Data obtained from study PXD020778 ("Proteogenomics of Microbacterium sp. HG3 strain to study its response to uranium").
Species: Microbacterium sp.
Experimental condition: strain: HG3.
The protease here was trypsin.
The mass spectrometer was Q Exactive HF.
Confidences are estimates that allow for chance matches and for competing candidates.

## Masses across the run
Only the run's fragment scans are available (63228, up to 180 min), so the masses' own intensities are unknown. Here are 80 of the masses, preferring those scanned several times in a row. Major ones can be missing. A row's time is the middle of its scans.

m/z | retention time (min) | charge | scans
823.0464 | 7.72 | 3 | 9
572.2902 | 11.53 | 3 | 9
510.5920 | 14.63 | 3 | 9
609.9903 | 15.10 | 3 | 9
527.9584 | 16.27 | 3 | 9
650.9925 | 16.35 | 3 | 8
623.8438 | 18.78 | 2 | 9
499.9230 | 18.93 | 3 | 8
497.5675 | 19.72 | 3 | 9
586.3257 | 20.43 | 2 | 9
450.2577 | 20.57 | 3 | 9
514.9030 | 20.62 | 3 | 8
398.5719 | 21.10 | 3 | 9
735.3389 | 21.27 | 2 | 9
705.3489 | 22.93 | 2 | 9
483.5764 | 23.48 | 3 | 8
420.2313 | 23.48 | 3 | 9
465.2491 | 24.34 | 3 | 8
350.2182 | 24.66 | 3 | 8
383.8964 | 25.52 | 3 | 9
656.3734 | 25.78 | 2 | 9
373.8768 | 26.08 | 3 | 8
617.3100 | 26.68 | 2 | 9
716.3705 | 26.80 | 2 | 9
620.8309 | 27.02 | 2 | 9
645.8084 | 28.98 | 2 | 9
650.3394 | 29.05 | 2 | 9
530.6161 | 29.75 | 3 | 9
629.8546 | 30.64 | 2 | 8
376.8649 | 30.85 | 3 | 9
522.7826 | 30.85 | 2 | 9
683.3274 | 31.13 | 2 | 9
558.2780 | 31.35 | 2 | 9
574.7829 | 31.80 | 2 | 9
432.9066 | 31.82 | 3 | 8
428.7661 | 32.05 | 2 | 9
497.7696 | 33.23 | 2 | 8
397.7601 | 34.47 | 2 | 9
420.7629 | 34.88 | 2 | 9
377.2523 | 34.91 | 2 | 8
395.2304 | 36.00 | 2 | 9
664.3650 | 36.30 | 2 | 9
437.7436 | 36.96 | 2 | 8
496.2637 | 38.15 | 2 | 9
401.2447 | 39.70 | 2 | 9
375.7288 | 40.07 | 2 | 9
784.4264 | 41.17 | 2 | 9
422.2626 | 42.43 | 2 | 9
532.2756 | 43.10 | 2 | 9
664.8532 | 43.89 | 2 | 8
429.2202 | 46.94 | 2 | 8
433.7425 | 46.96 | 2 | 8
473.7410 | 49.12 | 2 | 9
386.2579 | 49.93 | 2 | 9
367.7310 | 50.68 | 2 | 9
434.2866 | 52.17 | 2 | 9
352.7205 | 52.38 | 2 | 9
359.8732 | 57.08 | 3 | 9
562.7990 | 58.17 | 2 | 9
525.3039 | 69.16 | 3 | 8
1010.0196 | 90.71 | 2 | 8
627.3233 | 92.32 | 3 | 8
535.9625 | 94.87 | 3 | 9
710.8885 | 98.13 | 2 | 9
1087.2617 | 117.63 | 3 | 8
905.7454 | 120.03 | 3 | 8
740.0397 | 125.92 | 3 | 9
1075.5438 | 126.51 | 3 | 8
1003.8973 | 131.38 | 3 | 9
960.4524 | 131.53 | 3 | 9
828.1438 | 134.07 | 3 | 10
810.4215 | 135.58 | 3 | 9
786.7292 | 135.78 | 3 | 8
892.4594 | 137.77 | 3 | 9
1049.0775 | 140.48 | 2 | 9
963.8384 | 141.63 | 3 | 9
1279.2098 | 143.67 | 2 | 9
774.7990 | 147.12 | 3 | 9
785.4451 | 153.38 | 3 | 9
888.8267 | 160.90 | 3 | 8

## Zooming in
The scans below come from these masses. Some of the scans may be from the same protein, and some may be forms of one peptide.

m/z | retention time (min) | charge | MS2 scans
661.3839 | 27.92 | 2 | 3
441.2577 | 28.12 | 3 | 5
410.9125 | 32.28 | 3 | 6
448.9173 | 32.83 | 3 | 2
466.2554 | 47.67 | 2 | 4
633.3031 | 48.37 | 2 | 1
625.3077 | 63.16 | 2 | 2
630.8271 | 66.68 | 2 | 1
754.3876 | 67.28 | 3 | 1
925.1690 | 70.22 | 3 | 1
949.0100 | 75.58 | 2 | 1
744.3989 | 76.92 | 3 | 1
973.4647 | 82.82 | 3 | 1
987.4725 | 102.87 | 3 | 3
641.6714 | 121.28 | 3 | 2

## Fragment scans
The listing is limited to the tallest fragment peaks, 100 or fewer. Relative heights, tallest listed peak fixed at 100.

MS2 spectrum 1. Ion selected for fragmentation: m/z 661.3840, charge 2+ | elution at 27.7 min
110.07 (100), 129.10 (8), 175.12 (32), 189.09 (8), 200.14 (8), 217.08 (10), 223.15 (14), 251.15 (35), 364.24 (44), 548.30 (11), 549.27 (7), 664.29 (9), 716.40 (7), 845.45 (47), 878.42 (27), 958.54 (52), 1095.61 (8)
Candidates:
- LLHLENELGKR [0.99]
From: AAA domain-containing protein (F6W70_00990, A0AAD3ZYJ2, Microbacterium maritypicum)
Fragment assignments: H immonium (110.07) | y8 (958.54) | y7 (845.45) | b3 (364.24) | LH internal (251.15) | y1 (175.12) | LH-28 internal (223.15) | y9^2 (548.30) | y9 (1095.61) | y6 (716.40)

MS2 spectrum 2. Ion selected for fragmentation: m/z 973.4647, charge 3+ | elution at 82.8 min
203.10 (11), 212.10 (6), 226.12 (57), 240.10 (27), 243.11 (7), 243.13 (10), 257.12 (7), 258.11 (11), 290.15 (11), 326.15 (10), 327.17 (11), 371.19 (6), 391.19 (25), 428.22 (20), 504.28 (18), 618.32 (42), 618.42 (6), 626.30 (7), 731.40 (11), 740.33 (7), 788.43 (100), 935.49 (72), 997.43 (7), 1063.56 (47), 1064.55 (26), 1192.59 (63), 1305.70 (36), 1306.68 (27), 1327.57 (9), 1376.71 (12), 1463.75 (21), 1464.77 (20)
Candidates:
- TTPQTGNQNQEQQSALEQFGINLTDR [0.99]
From: AAA domain-containing protein (F6W70_00990, A0AAD3ZYJ2, Microbacterium maritypicum)
Fragment assignments: y7 (788.43) | y8 (935.49) | y10 (1192.59) | PQ internal (226.12) | y9 (1063.56) | y5 (618.32) | y11 (1305.70) | QE-18 internal (240.10) | y3 (391.19) | y13 (1463.75) | b4 (428.22) | y4 (504.28) | y12 (1376.71) | y6 (731.40) | TPQ internal (327.17) | QE internal (258.11) | y2 (290.15) | b2 (203.10) | LE internal (243.13) | b12 (1327.57) | QQ internal (257.12) | NQ internal (243.11) | LEQ internal (371.19)

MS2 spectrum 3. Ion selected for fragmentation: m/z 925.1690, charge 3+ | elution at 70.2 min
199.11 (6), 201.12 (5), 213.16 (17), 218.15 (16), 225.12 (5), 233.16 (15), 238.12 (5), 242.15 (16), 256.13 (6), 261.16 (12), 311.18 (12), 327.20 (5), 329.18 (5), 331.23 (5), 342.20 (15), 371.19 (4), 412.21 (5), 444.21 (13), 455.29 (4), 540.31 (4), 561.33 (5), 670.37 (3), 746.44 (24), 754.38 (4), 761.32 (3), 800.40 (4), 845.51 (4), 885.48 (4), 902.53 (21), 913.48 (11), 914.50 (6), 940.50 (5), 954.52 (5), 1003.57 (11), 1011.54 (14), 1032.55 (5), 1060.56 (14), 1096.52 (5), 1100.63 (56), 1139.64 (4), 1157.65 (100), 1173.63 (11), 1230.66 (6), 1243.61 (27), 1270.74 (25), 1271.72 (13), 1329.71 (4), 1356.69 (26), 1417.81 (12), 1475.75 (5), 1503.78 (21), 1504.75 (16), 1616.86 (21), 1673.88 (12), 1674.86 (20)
Candidates:
- AGISDPGRPTGSFLFLGPTGVGKTELAK [0.99]
From: AAA domain-containing protein (F6W70_00990, A0AAD3ZYJ2, Microbacterium maritypicum)
Fragment assignments: y12 (1157.65) | y11 (1100.63) | b13 (1243.61) | b14 (1356.69) | y13 (1270.74) | y7 (746.44) | b15 (1503.78) | b16 (1616.86) | y9 (902.53) | b3 (242.15) | y2 (218.15) | FL-28 internal (233.16) | b5 (444.21) | FL internal (261.16) | b17 (1673.88) | y14 (1417.81) | PGR internal (311.18) | y10 (1003.57) | PT internal (199.11) | PTG internal (256.13) | b4 (329.18) | y3 (331.23) | y2-17 (201.12) | PTG-18 internal (238.12) | y5 (561.33) | b12 (1096.52) | y12-18 (1139.64) | b8 (754.38) | b16-17^2 (800.40) | y8 (845.51) | PTGVGK internal (540.31)

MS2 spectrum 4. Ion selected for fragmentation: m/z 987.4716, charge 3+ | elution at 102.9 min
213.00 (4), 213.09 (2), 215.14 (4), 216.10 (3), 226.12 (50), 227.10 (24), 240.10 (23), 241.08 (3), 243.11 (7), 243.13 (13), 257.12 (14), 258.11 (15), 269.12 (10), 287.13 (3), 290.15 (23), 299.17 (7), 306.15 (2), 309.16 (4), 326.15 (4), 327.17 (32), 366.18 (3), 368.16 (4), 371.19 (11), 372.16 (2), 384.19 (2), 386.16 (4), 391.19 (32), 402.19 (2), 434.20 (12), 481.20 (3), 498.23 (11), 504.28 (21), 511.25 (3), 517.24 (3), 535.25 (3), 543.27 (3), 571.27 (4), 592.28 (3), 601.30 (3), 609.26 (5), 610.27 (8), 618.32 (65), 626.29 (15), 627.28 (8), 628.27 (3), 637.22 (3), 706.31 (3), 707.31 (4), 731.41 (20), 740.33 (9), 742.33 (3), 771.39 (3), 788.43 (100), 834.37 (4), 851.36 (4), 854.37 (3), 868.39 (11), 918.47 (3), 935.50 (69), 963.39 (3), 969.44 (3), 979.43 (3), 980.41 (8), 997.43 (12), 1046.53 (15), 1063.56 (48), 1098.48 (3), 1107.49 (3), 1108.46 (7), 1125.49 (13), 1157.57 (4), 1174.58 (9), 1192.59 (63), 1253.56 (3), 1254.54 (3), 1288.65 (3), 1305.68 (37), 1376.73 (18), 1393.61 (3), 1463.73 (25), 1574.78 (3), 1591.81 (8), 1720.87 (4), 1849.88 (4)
Against scan 2, this peptide measures about 42.02 Da heavier. Shared peaks include scan 2's y6, y7, y8, y9, y10, y11, y12 and y13.
Candidates:
- [+42.0106]-TTPQTGNQNQEQQSALEQFGINLTDR [0.99]
From: AAA domain-containing protein (F6W70_00990, A0AAD3ZYJ2, Microbacterium maritypicum)
Fragment assignments: y7 (788.43) | y8 (935.50) | y5 (618.32) | y10 (1192.59) | PQ internal (226.12) | y9 (1063.56) | y11 (1305.68) | TPQ internal (327.17) | y3 (391.19) | y13 (1463.73) | b2-18 (227.10) | QE-18 internal (240.10) | y2 (290.15) | y4 (504.28) | y6 (731.41) | y12 (1376.73) | QE internal (258.11) | PQTGNQ internal (626.29) | y9-17 (1046.53) | QQ internal (257.12) | LE internal (243.13) | LEQ internal (371.19) | PQTGN internal (498.23) | QTG-18 internal (269.12) | y10-18 (1174.58) | y14 (1591.81) | NQ internal (243.11) | QEQ internal (386.16) | LT internal (215.14) | QEQ-18 internal (368.16) | b5 (571.27) | TPQ-18 internal (309.16) | y14-17 (1574.78) | QS internal (216.10) | QTG internal (287.13) | y5-17 (601.30) | y7-17 (771.39) | y11-17 (1288.65) | y8-17 (918.47) | b7 (742.33) | PQTG internal (384.19)

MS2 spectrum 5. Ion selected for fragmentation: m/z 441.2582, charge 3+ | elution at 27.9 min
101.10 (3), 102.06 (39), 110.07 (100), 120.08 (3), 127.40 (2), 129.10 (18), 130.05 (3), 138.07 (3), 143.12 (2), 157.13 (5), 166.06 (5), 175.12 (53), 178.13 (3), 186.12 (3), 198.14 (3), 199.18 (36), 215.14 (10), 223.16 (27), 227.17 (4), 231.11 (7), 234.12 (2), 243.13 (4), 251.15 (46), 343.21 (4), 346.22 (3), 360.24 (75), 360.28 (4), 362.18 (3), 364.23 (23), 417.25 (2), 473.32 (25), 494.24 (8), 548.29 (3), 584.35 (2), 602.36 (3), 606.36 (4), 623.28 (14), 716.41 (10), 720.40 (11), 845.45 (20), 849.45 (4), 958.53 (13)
The same neutral mass as scan 1, in a different charge state and at about the same time. Recurring here: that scan's b3, y1, y6, y7, y8 and y9^2.
Candidates:
- LLHLENELGKR [0.99]
From: AAA domain-containing protein (F6W70_00990, A0AAD3ZYJ2, Microbacterium maritypicum)
Fragment assignments: H immonium (110.07) | y3 (360.24) | y1 (175.12) | LH internal (251.15) | E immonium (102.06) | a2 (199.18) | LH-28 internal (223.16) | y4 (473.32) | b3 (364.23) | y7 (845.45) | y8 (958.53) | b6 (720.40) | y6 (716.41) | LE-28 internal (215.14) | HLEN internal (494.24) | y3-17 (343.21) | LE internal (243.13) | b7 (849.45) | b5 (606.36) | b2 (227.17) | y5 (602.36) | b3-18 (346.22) | GK internal (186.12) | y9^2 (548.29) | y5-18 (584.35)

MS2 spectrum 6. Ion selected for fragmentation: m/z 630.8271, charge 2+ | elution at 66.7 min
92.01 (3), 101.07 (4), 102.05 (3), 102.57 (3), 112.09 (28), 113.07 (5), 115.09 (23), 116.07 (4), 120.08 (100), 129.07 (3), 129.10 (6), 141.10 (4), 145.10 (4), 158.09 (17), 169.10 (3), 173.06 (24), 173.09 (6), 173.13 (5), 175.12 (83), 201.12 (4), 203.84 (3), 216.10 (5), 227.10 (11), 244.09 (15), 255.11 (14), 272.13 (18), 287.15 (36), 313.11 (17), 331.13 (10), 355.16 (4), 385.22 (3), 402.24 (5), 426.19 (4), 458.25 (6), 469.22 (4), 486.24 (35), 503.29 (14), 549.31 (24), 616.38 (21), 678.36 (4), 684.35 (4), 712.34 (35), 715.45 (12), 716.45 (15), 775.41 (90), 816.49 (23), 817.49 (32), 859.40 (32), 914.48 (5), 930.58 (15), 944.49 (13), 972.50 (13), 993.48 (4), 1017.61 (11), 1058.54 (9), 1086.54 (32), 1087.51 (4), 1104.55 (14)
Candidates:
- [-17.0265]-QAFRPEFLNR [0.99]
From: AAA domain-containing protein (F6W70_00990, A0AAD3ZYJ2, Microbacterium maritypicum)
Fragment assignments: F immonium (120.08) | y6 (775.41) | y1 (175.12) | b4 (486.24) | b6 (712.34) | b7 (859.40) | b9 (1086.54) | R-17 immonium (112.09) | y4 (549.31) | y2-17 (272.13) | b3-17 (313.11) | y1-17 (158.09) | a8 (944.49) | b8 (972.50) | PE internal (227.10) | a9 (1058.54) | a4 (458.25) | y3 (402.24) | y7-17 (914.48) | b4-17 (469.22) | a6 (684.35) | y5 (678.36) | Q immonium (101.07) | y3-17 (385.22) | E immonium (102.05)
Likely interfering peptide: DGASLTVISLQR/2 at m/z 630.35, with b2 (173.06) | b3 (244.09) | b4 (331.13) | y4 (503.29) | y5 (616.38) | y6 (715.45) | y7 (816.49)

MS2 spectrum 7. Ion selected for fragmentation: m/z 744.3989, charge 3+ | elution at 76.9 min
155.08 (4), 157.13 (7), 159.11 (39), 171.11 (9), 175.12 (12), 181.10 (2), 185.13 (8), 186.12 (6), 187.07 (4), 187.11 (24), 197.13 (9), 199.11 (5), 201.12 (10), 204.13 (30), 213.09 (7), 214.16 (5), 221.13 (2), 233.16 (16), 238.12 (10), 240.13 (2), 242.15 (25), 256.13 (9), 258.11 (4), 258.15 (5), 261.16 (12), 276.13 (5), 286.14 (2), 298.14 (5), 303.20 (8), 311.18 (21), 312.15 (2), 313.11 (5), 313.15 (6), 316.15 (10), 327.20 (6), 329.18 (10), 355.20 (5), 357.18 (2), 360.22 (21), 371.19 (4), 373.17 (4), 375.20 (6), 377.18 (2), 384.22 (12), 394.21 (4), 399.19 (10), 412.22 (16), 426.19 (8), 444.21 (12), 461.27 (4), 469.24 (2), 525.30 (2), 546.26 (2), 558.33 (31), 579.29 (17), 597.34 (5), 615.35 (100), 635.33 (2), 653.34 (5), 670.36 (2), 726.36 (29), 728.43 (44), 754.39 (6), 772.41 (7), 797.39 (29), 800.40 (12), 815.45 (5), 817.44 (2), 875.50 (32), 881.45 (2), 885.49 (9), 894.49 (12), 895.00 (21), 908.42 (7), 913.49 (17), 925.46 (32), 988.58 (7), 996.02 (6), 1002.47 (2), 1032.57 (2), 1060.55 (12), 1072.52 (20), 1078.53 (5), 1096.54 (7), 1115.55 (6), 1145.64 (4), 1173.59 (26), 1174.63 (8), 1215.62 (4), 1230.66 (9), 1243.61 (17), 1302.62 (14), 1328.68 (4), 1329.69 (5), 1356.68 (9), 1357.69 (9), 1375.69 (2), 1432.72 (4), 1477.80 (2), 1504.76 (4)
Compared with scan 3, the neutral mass is about 542.31 Da lighter. Shared peaks include that scan's b3, b4, b5, b8, b12, b13 and b14. Moved by the same mass: that scan's y7 to 204.13 (y2 here), y8 to 303.20 (y3 here), y9 to 360.22 (y4 here), y10 to 461.27 (y5 here), y11 to 558.33 (y6 here).
Candidates:
- AGISDPGRPTGSFLFLGPTGVGK [0.99]
From: AAA domain-containing protein (F6W70_00990, A0AAD3ZYJ2, Microbacterium maritypicum)
Fragment assignments: y7 (615.35) | y8 (728.43) | y9 (875.50) | y6 (558.33) | y2 (204.13) | b3 (242.15) | y2-17 (187.11) | y18^2 13C (895.00) | y4 (360.22) | PGR internal (311.18) | b13 (1243.61) | FL-28 internal (233.16) | PTGVG internal (412.22) | FL internal (261.16) | b16-17^2 (800.40) | y18^2 (894.49) | b5 (444.21) | IS internal (201.12) | b4 (329.18) | ISD internal (316.15) | PTG-18 internal (238.12) | PTG internal (256.13) | GI internal (171.11) | y18-18^2 (885.49) | b14 13C (1357.69) | b14 (1356.68) | y3 (303.20) | b5-18 (426.19) | DP internal (213.09) | b12 (1096.54) | y10 (988.58) | y2-18 (186.12) | GPTG internal (313.15) | b8 (754.39) | y7-18 (597.34) | GIS internal (258.15) | a3 (214.16) | PT internal (199.11) | ISD-18 internal (298.14) | b12-18 (1078.53) | PTGV internal (355.20) | a13 (1215.62) | y5 (461.27) | GISD internal (373.17) | PG internal (155.08) | GIS-18 internal (240.13) | y15 (1477.80) | PT-18 internal (181.10)

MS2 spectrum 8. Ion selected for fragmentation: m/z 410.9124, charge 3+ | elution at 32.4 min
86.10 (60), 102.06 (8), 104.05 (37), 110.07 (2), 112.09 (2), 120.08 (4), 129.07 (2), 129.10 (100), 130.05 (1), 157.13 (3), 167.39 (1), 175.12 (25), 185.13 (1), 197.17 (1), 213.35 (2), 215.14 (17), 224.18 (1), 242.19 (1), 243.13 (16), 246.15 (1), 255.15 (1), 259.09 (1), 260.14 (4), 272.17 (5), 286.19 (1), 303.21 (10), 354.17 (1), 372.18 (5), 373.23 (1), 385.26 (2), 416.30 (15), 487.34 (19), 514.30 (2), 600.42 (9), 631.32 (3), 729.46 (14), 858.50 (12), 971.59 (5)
Candidates:
- MKLEELALKR [0.99]
From: AAA domain-containing protein (F6W70_00990, A0AAD3ZYJ2, Microbacterium maritypicum)
Fragment assignments: L/I immonium (86.10) | M immonium (104.05) | y1 (175.12) | y4 (487.34) | LE-28 internal (215.14) | LE internal (243.13) | y3 (416.30) | y6 (729.46) | y7 (858.50) | y2 (303.21) | y5 (600.42) | E immonium (102.06) | y8 (971.59) | LEE internal (372.18) | b2 (260.14) | b5 (631.32) | LA-28 internal (157.13) | R-17 immonium (112.09) | LA internal (185.13) | EE internal (259.09) | LEE-18 internal (354.17) | b3 (373.23) | KL internal (242.19) | y2-17 (286.19)

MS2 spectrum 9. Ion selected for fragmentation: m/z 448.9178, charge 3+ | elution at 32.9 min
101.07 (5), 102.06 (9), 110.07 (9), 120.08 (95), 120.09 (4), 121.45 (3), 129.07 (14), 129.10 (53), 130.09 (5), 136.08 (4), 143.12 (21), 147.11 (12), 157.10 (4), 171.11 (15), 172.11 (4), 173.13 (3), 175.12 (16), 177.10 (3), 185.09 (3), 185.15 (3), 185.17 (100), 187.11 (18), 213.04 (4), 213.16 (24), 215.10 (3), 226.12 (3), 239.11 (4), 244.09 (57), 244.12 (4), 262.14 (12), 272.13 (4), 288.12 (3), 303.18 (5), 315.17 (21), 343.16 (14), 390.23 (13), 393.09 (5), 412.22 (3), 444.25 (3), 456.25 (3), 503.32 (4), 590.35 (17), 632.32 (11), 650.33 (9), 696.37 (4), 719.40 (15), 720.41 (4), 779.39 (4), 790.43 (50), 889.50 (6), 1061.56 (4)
Candidates:
- IVAGDVAESLKDK [0.99]
From: AAA domain-containing protein (F6W70_00990, A0AAD3ZYJ2, Microbacterium maritypicum)
Fragment assignments: a2 (185.17) | AGD internal (244.09) | y1-18 (129.10) | y7 (790.43) | b2 (213.16) | y3-17^2 (187.11) | y5 (590.35) | y6 (719.40) | VAGD internal (343.16) | y3 (390.23) | y2 (262.14) | y1 (147.11) | E immonium (102.06) | y8 (889.50) | y1-17 (130.09) | y10 (1061.56) | y4 (503.32) | GDV internal (272.13) | AES internal (288.12) | b5 (456.25) | SLKD internal (444.25)

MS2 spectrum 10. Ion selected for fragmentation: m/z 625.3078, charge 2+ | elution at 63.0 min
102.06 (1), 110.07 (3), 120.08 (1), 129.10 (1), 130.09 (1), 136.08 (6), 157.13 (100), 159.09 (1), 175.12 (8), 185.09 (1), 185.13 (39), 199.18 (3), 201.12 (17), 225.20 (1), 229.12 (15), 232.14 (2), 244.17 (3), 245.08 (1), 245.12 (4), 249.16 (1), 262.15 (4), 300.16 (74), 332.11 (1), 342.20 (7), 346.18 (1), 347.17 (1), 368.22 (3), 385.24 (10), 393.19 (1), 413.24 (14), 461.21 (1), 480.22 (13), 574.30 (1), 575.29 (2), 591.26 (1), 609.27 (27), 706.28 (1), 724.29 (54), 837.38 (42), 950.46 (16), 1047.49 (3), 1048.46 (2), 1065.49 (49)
Candidates:
- AIDLIDESMSR [0.99]
From: AAA domain-containing protein (F6W70_00990, A0AAD3ZYJ2, Microbacterium maritypicum)
Fragment assignments: a2 (157.13) | b3 (300.16) | y6 (724.29) | y9 (1065.49) | y7 (837.38) | b2 (185.13) | y5 (609.27) | ID-28 internal (201.12) | y8 (950.46) | ID internal (229.12) | b4 (413.24) | y4 (480.22) | a4 (385.24) | y1 (175.12) | IDL internal (342.20) | y2 (262.15) | y2-17 (245.12) | y9-18 (1047.49) | y9-17 (1048.46) | E immonium (102.06) | y3 (393.19) | y6-18 (706.28) | y5-18 (591.26) | DES internal (332.11) | DE internal (245.08)

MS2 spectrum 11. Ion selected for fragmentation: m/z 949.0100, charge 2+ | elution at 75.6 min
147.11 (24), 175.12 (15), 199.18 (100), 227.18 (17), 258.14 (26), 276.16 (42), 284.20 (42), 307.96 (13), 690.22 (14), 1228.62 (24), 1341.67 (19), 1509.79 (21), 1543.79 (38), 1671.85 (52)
Candidates:
- LIGATTLNEYREFIEK [0.90]
From: AAA domain-containing protein (F6W70_00990, A0AAD3ZYJ2, Microbacterium maritypicum)
Fragment assignments: a2 (199.18) | y2 (276.16) | b3 (284.20) | y2-18 (258.14) | y1 (147.11) | b2 (227.18)

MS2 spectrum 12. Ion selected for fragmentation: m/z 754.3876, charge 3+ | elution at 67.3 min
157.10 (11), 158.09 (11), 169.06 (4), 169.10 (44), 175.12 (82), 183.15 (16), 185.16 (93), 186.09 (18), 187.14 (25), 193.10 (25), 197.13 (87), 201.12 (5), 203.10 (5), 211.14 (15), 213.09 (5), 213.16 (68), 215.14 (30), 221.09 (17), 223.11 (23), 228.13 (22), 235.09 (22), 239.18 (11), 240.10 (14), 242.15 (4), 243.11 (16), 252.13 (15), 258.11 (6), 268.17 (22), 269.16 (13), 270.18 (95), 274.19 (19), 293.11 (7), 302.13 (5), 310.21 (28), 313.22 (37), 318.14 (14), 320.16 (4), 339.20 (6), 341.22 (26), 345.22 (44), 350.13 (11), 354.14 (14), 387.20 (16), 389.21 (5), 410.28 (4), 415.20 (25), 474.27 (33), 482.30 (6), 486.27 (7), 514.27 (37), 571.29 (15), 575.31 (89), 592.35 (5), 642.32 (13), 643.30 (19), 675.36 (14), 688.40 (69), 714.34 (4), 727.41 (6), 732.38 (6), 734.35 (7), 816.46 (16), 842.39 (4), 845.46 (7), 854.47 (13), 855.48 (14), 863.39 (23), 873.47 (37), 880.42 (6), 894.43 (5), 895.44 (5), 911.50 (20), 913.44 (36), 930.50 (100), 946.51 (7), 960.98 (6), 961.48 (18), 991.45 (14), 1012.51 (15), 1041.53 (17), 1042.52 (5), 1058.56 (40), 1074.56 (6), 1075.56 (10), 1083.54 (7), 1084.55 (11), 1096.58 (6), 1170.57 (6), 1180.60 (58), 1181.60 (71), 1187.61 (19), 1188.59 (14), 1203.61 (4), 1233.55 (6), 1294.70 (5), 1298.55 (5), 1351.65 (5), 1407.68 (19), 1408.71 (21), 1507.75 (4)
Candidates:
- LVGAPPGYVGYEQGGQLTEAVR [0.99]
From: AAA domain-containing protein (F6W70_00990, A0AAD3ZYJ2, Microbacterium maritypicum)
Fragment assignments: y9 (930.50) | b3 (270.18) | a2 (185.16) | y5 (575.31) | y1 (175.12) | y6 (688.40) | b2 (213.16) | AP internal (169.10) | y3 (345.22) | y10 (1058.56) | PPGYV internal (514.27) | y8 (873.47) | a4 (313.22) | y4 (474.27) | b4 (341.22) | GY-28 internal (193.10) | PPGY internal (415.20) | VGA internal (228.13) | b10 (911.50) | y11 (1187.61) | y13 (1407.68) | y2 (274.19) | QG internal (186.09) | GY internal (221.09) | y10-17 (1041.53) | QGG internal (243.11) | y7 (816.46) | PPG internal (252.13) | PPGYVG internal (571.29) | PGY internal (318.14) | EQ-18 internal (240.10) | b9 13C (855.48) | b9 (854.47) | y1-17 (158.09) | VG internal (157.10) | GYE internal (350.13) | YE internal (293.11) | EQ internal (258.11) | b11 (1074.56) | y18^2 (960.98) | y11-17 (1170.57) | TEA internal (302.13) | b7 (592.35) | QL internal (242.15) | GYV internal (320.16) | b12 (1203.61)
Likely interfering peptide: ITLPAVAQAHGLTTD/2 at m/z 754.41, with b2 (215.14) | y2 (235.09) | y6 (643.30) | y8 (842.39) | y9 (913.44) | y11 (1083.54) | y12 (1180.60)

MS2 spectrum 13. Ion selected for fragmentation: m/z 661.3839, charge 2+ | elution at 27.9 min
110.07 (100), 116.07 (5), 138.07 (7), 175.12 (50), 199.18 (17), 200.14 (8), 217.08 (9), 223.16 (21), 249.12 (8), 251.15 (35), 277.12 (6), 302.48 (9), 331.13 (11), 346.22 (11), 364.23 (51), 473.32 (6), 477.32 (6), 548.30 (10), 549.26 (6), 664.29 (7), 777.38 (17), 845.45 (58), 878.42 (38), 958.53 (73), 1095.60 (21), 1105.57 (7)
The same precursor as scan 1 and at about the same time. Recurring here: scan 1's b3, y1, y7, y8, y9 and y9^2.
Candidates:
- LLHLENELGKR [0.99]
From: AAA domain-containing protein (F6W70_00990, A0AAD3ZYJ2, Microbacterium maritypicum)
Fragment assignments: H immonium (110.07) | y8 (958.53) | y7 (845.45) | b3 (364.23) | y1 (175.12) | LH internal (251.15) | y9 (1095.60) | LH-28 internal (223.16) | a2 (199.18) | b3-18 (346.22) | y9^2 (548.30) | b4 (477.32) | y4 (473.32)
Likely interfering peptide: SENLTIDDSATR/2 at m/z 661.31, with b2 (217.08) | b3 (331.13) | y5 (549.26) | y6 (664.29) | y7 (777.38) | y8 (878.42)

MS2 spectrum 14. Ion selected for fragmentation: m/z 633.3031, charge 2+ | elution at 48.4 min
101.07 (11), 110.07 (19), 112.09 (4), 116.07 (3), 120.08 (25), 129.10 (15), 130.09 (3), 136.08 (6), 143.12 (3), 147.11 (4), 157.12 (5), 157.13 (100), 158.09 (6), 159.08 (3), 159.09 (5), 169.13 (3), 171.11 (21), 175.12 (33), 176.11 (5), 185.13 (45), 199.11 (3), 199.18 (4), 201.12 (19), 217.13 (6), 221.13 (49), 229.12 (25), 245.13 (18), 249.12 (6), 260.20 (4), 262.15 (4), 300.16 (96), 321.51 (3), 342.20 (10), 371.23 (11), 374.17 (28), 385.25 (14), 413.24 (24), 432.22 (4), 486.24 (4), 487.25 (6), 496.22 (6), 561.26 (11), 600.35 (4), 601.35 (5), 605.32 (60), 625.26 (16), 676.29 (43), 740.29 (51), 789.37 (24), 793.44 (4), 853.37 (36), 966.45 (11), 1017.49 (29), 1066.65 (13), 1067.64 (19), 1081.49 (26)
Compared with scan 10, this peptide measures about 15.99 Da heavier. The peaks in common include scan 10's b2, b3, b4, y1 and y2. Shifted by that mass: scan 10's y4 to 496.22, y5 to 625.26, y6 to 740.29, y7 to 853.37, y8 to 966.45.
Candidates:
- AIDLIDESM[+15.9949]SR [0.99]
From: AAA domain-containing protein (F6W70_00990, A0AAD3ZYJ2, Microbacterium maritypicum)
Fragment assignments: a2 (157.13) | b3 (300.16) | y6 (740.29) | b2 (185.13) | y6-64 (676.29) | y7 (853.37) | y1 (175.12) | y9-64 (1017.49) | y9 (1081.49) | ID internal (229.12) | y7-64 (789.37) | b4 (413.24) | ID-28 internal (201.12) | y5 (625.26) | a4 (385.25) | y5-64 (561.26) | y8 (966.45) | IDL internal (342.20) | y4 (496.22) | y1-17 (158.09) | y4-64 (432.22) | y2 (262.15) | R-17 immonium (112.09)

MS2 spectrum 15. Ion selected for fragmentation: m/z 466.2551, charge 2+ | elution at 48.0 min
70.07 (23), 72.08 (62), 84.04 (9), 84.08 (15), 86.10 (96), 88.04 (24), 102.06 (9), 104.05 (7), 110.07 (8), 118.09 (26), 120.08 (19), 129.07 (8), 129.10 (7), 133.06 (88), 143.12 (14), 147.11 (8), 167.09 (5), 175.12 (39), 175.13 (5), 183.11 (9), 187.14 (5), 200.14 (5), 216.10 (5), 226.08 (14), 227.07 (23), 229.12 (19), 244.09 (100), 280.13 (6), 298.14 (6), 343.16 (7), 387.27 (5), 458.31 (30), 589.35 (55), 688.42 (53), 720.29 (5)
Candidates:
- DQVMALVR [0.99]
From: AAA domain-containing protein (F6W70_00990, A0AAD3ZYJ2, Microbacterium maritypicum)
Fragment assignments: b2 (244.09) | L/I immonium (86.10) | V immonium (72.08) | y5 (589.35) | y6 (688.42) | y1 (175.12) | y4 (458.31) | a1 (88.04) | b2-17 (227.07) | b2-18 (226.08) | Q-17 immonium (84.04) | M immonium (104.05) | b3 (343.16) | y3 (387.27) | a2 (216.10)

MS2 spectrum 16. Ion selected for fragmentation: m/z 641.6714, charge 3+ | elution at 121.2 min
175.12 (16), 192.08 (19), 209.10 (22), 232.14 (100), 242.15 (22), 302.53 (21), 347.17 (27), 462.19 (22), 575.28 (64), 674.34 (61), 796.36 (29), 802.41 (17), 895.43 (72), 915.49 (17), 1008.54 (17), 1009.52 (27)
Candidates:
- AHPEVFDVLLQVLDDGR [0.99]
From: AAA domain-containing protein (F6W70_00990, A0AAD3ZYJ2, Microbacterium maritypicum)
Fragment assignments: y2 (232.14) | b8 (895.43) | y5 (575.28) | y6 (674.34) | b7 (796.36) | y3 (347.17) | b2 (209.10) | LQ internal (242.15) | y4 (462.19) | y8 (915.49) | y7 (802.41) | y1 (175.12)

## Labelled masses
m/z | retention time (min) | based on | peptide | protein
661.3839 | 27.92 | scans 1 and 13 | LLHLENELGKR | AAA domain-containing protein (A0AAD3ZYJ2)
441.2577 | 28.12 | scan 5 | LLHLENELGKR | AAA domain-containing protein (A0AAD3ZYJ2)
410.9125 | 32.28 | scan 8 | MKLEELALKR | AAA domain-containing protein (A0AAD3ZYJ2)
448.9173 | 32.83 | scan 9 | IVAGDVAESLKDK | AAA domain-containing protein (A0AAD3ZYJ2)
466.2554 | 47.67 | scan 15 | DQVMALVR | AAA domain-containing protein (A0AAD3ZYJ2)
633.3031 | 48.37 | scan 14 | AIDLIDESM[+15.9949]SR | AAA domain-containing protein (A0AAD3ZYJ2)
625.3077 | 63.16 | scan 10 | AIDLIDESMSR | AAA domain-containing protein (A0AAD3ZYJ2)
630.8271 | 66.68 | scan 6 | [-17.0265]-QAFRPEFLNR | AAA domain-containing protein (A0AAD3ZYJ2)
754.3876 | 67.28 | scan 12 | LVGAPPGYVGYEQGGQLTEAVR | AAA domain-containing protein (A0AAD3ZYJ2)
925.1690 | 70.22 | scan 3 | AGISDPGRPTGSFLFLGPTGVGKTELAK | AAA domain-containing protein (A0AAD3ZYJ2)
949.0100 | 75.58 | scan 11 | LIGATTLNEYREFIEK | AAA domain-containing protein (A0AAD3ZYJ2)
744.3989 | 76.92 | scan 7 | AGISDPGRPTGSFLFLGPTGVGK | AAA domain-containing protein (A0AAD3ZYJ2)
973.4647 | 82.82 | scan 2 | TTPQTGNQNQEQQSALEQFGINLTDR | AAA domain-containing protein (A0AAD3ZYJ2)
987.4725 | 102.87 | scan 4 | [+42.0106]-TTPQTGNQNQEQQSALEQFGINLTDR | AAA domain-containing protein (A0AAD3ZYJ2)
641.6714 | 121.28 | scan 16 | AHPEVFDVLLQVLDDGR | AAA domain-containing protein (A0AAD3ZYJ2)

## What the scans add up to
- Scans 1, 2, 3, 4, 5, 6, 7, 8, 9, 10, 11, 12, 13, 14, 15 and 16: 12 peptides of AAA domain-containing protein (F6W70_00990, A0AAD3ZYJ2, Microbacterium maritypicum). These scans cover residues 2-27, 79-91, 166-181, 246-256, 278-287, 418-428, 448-475, 505-526, 541-557 and 596-613 of its 735 residues.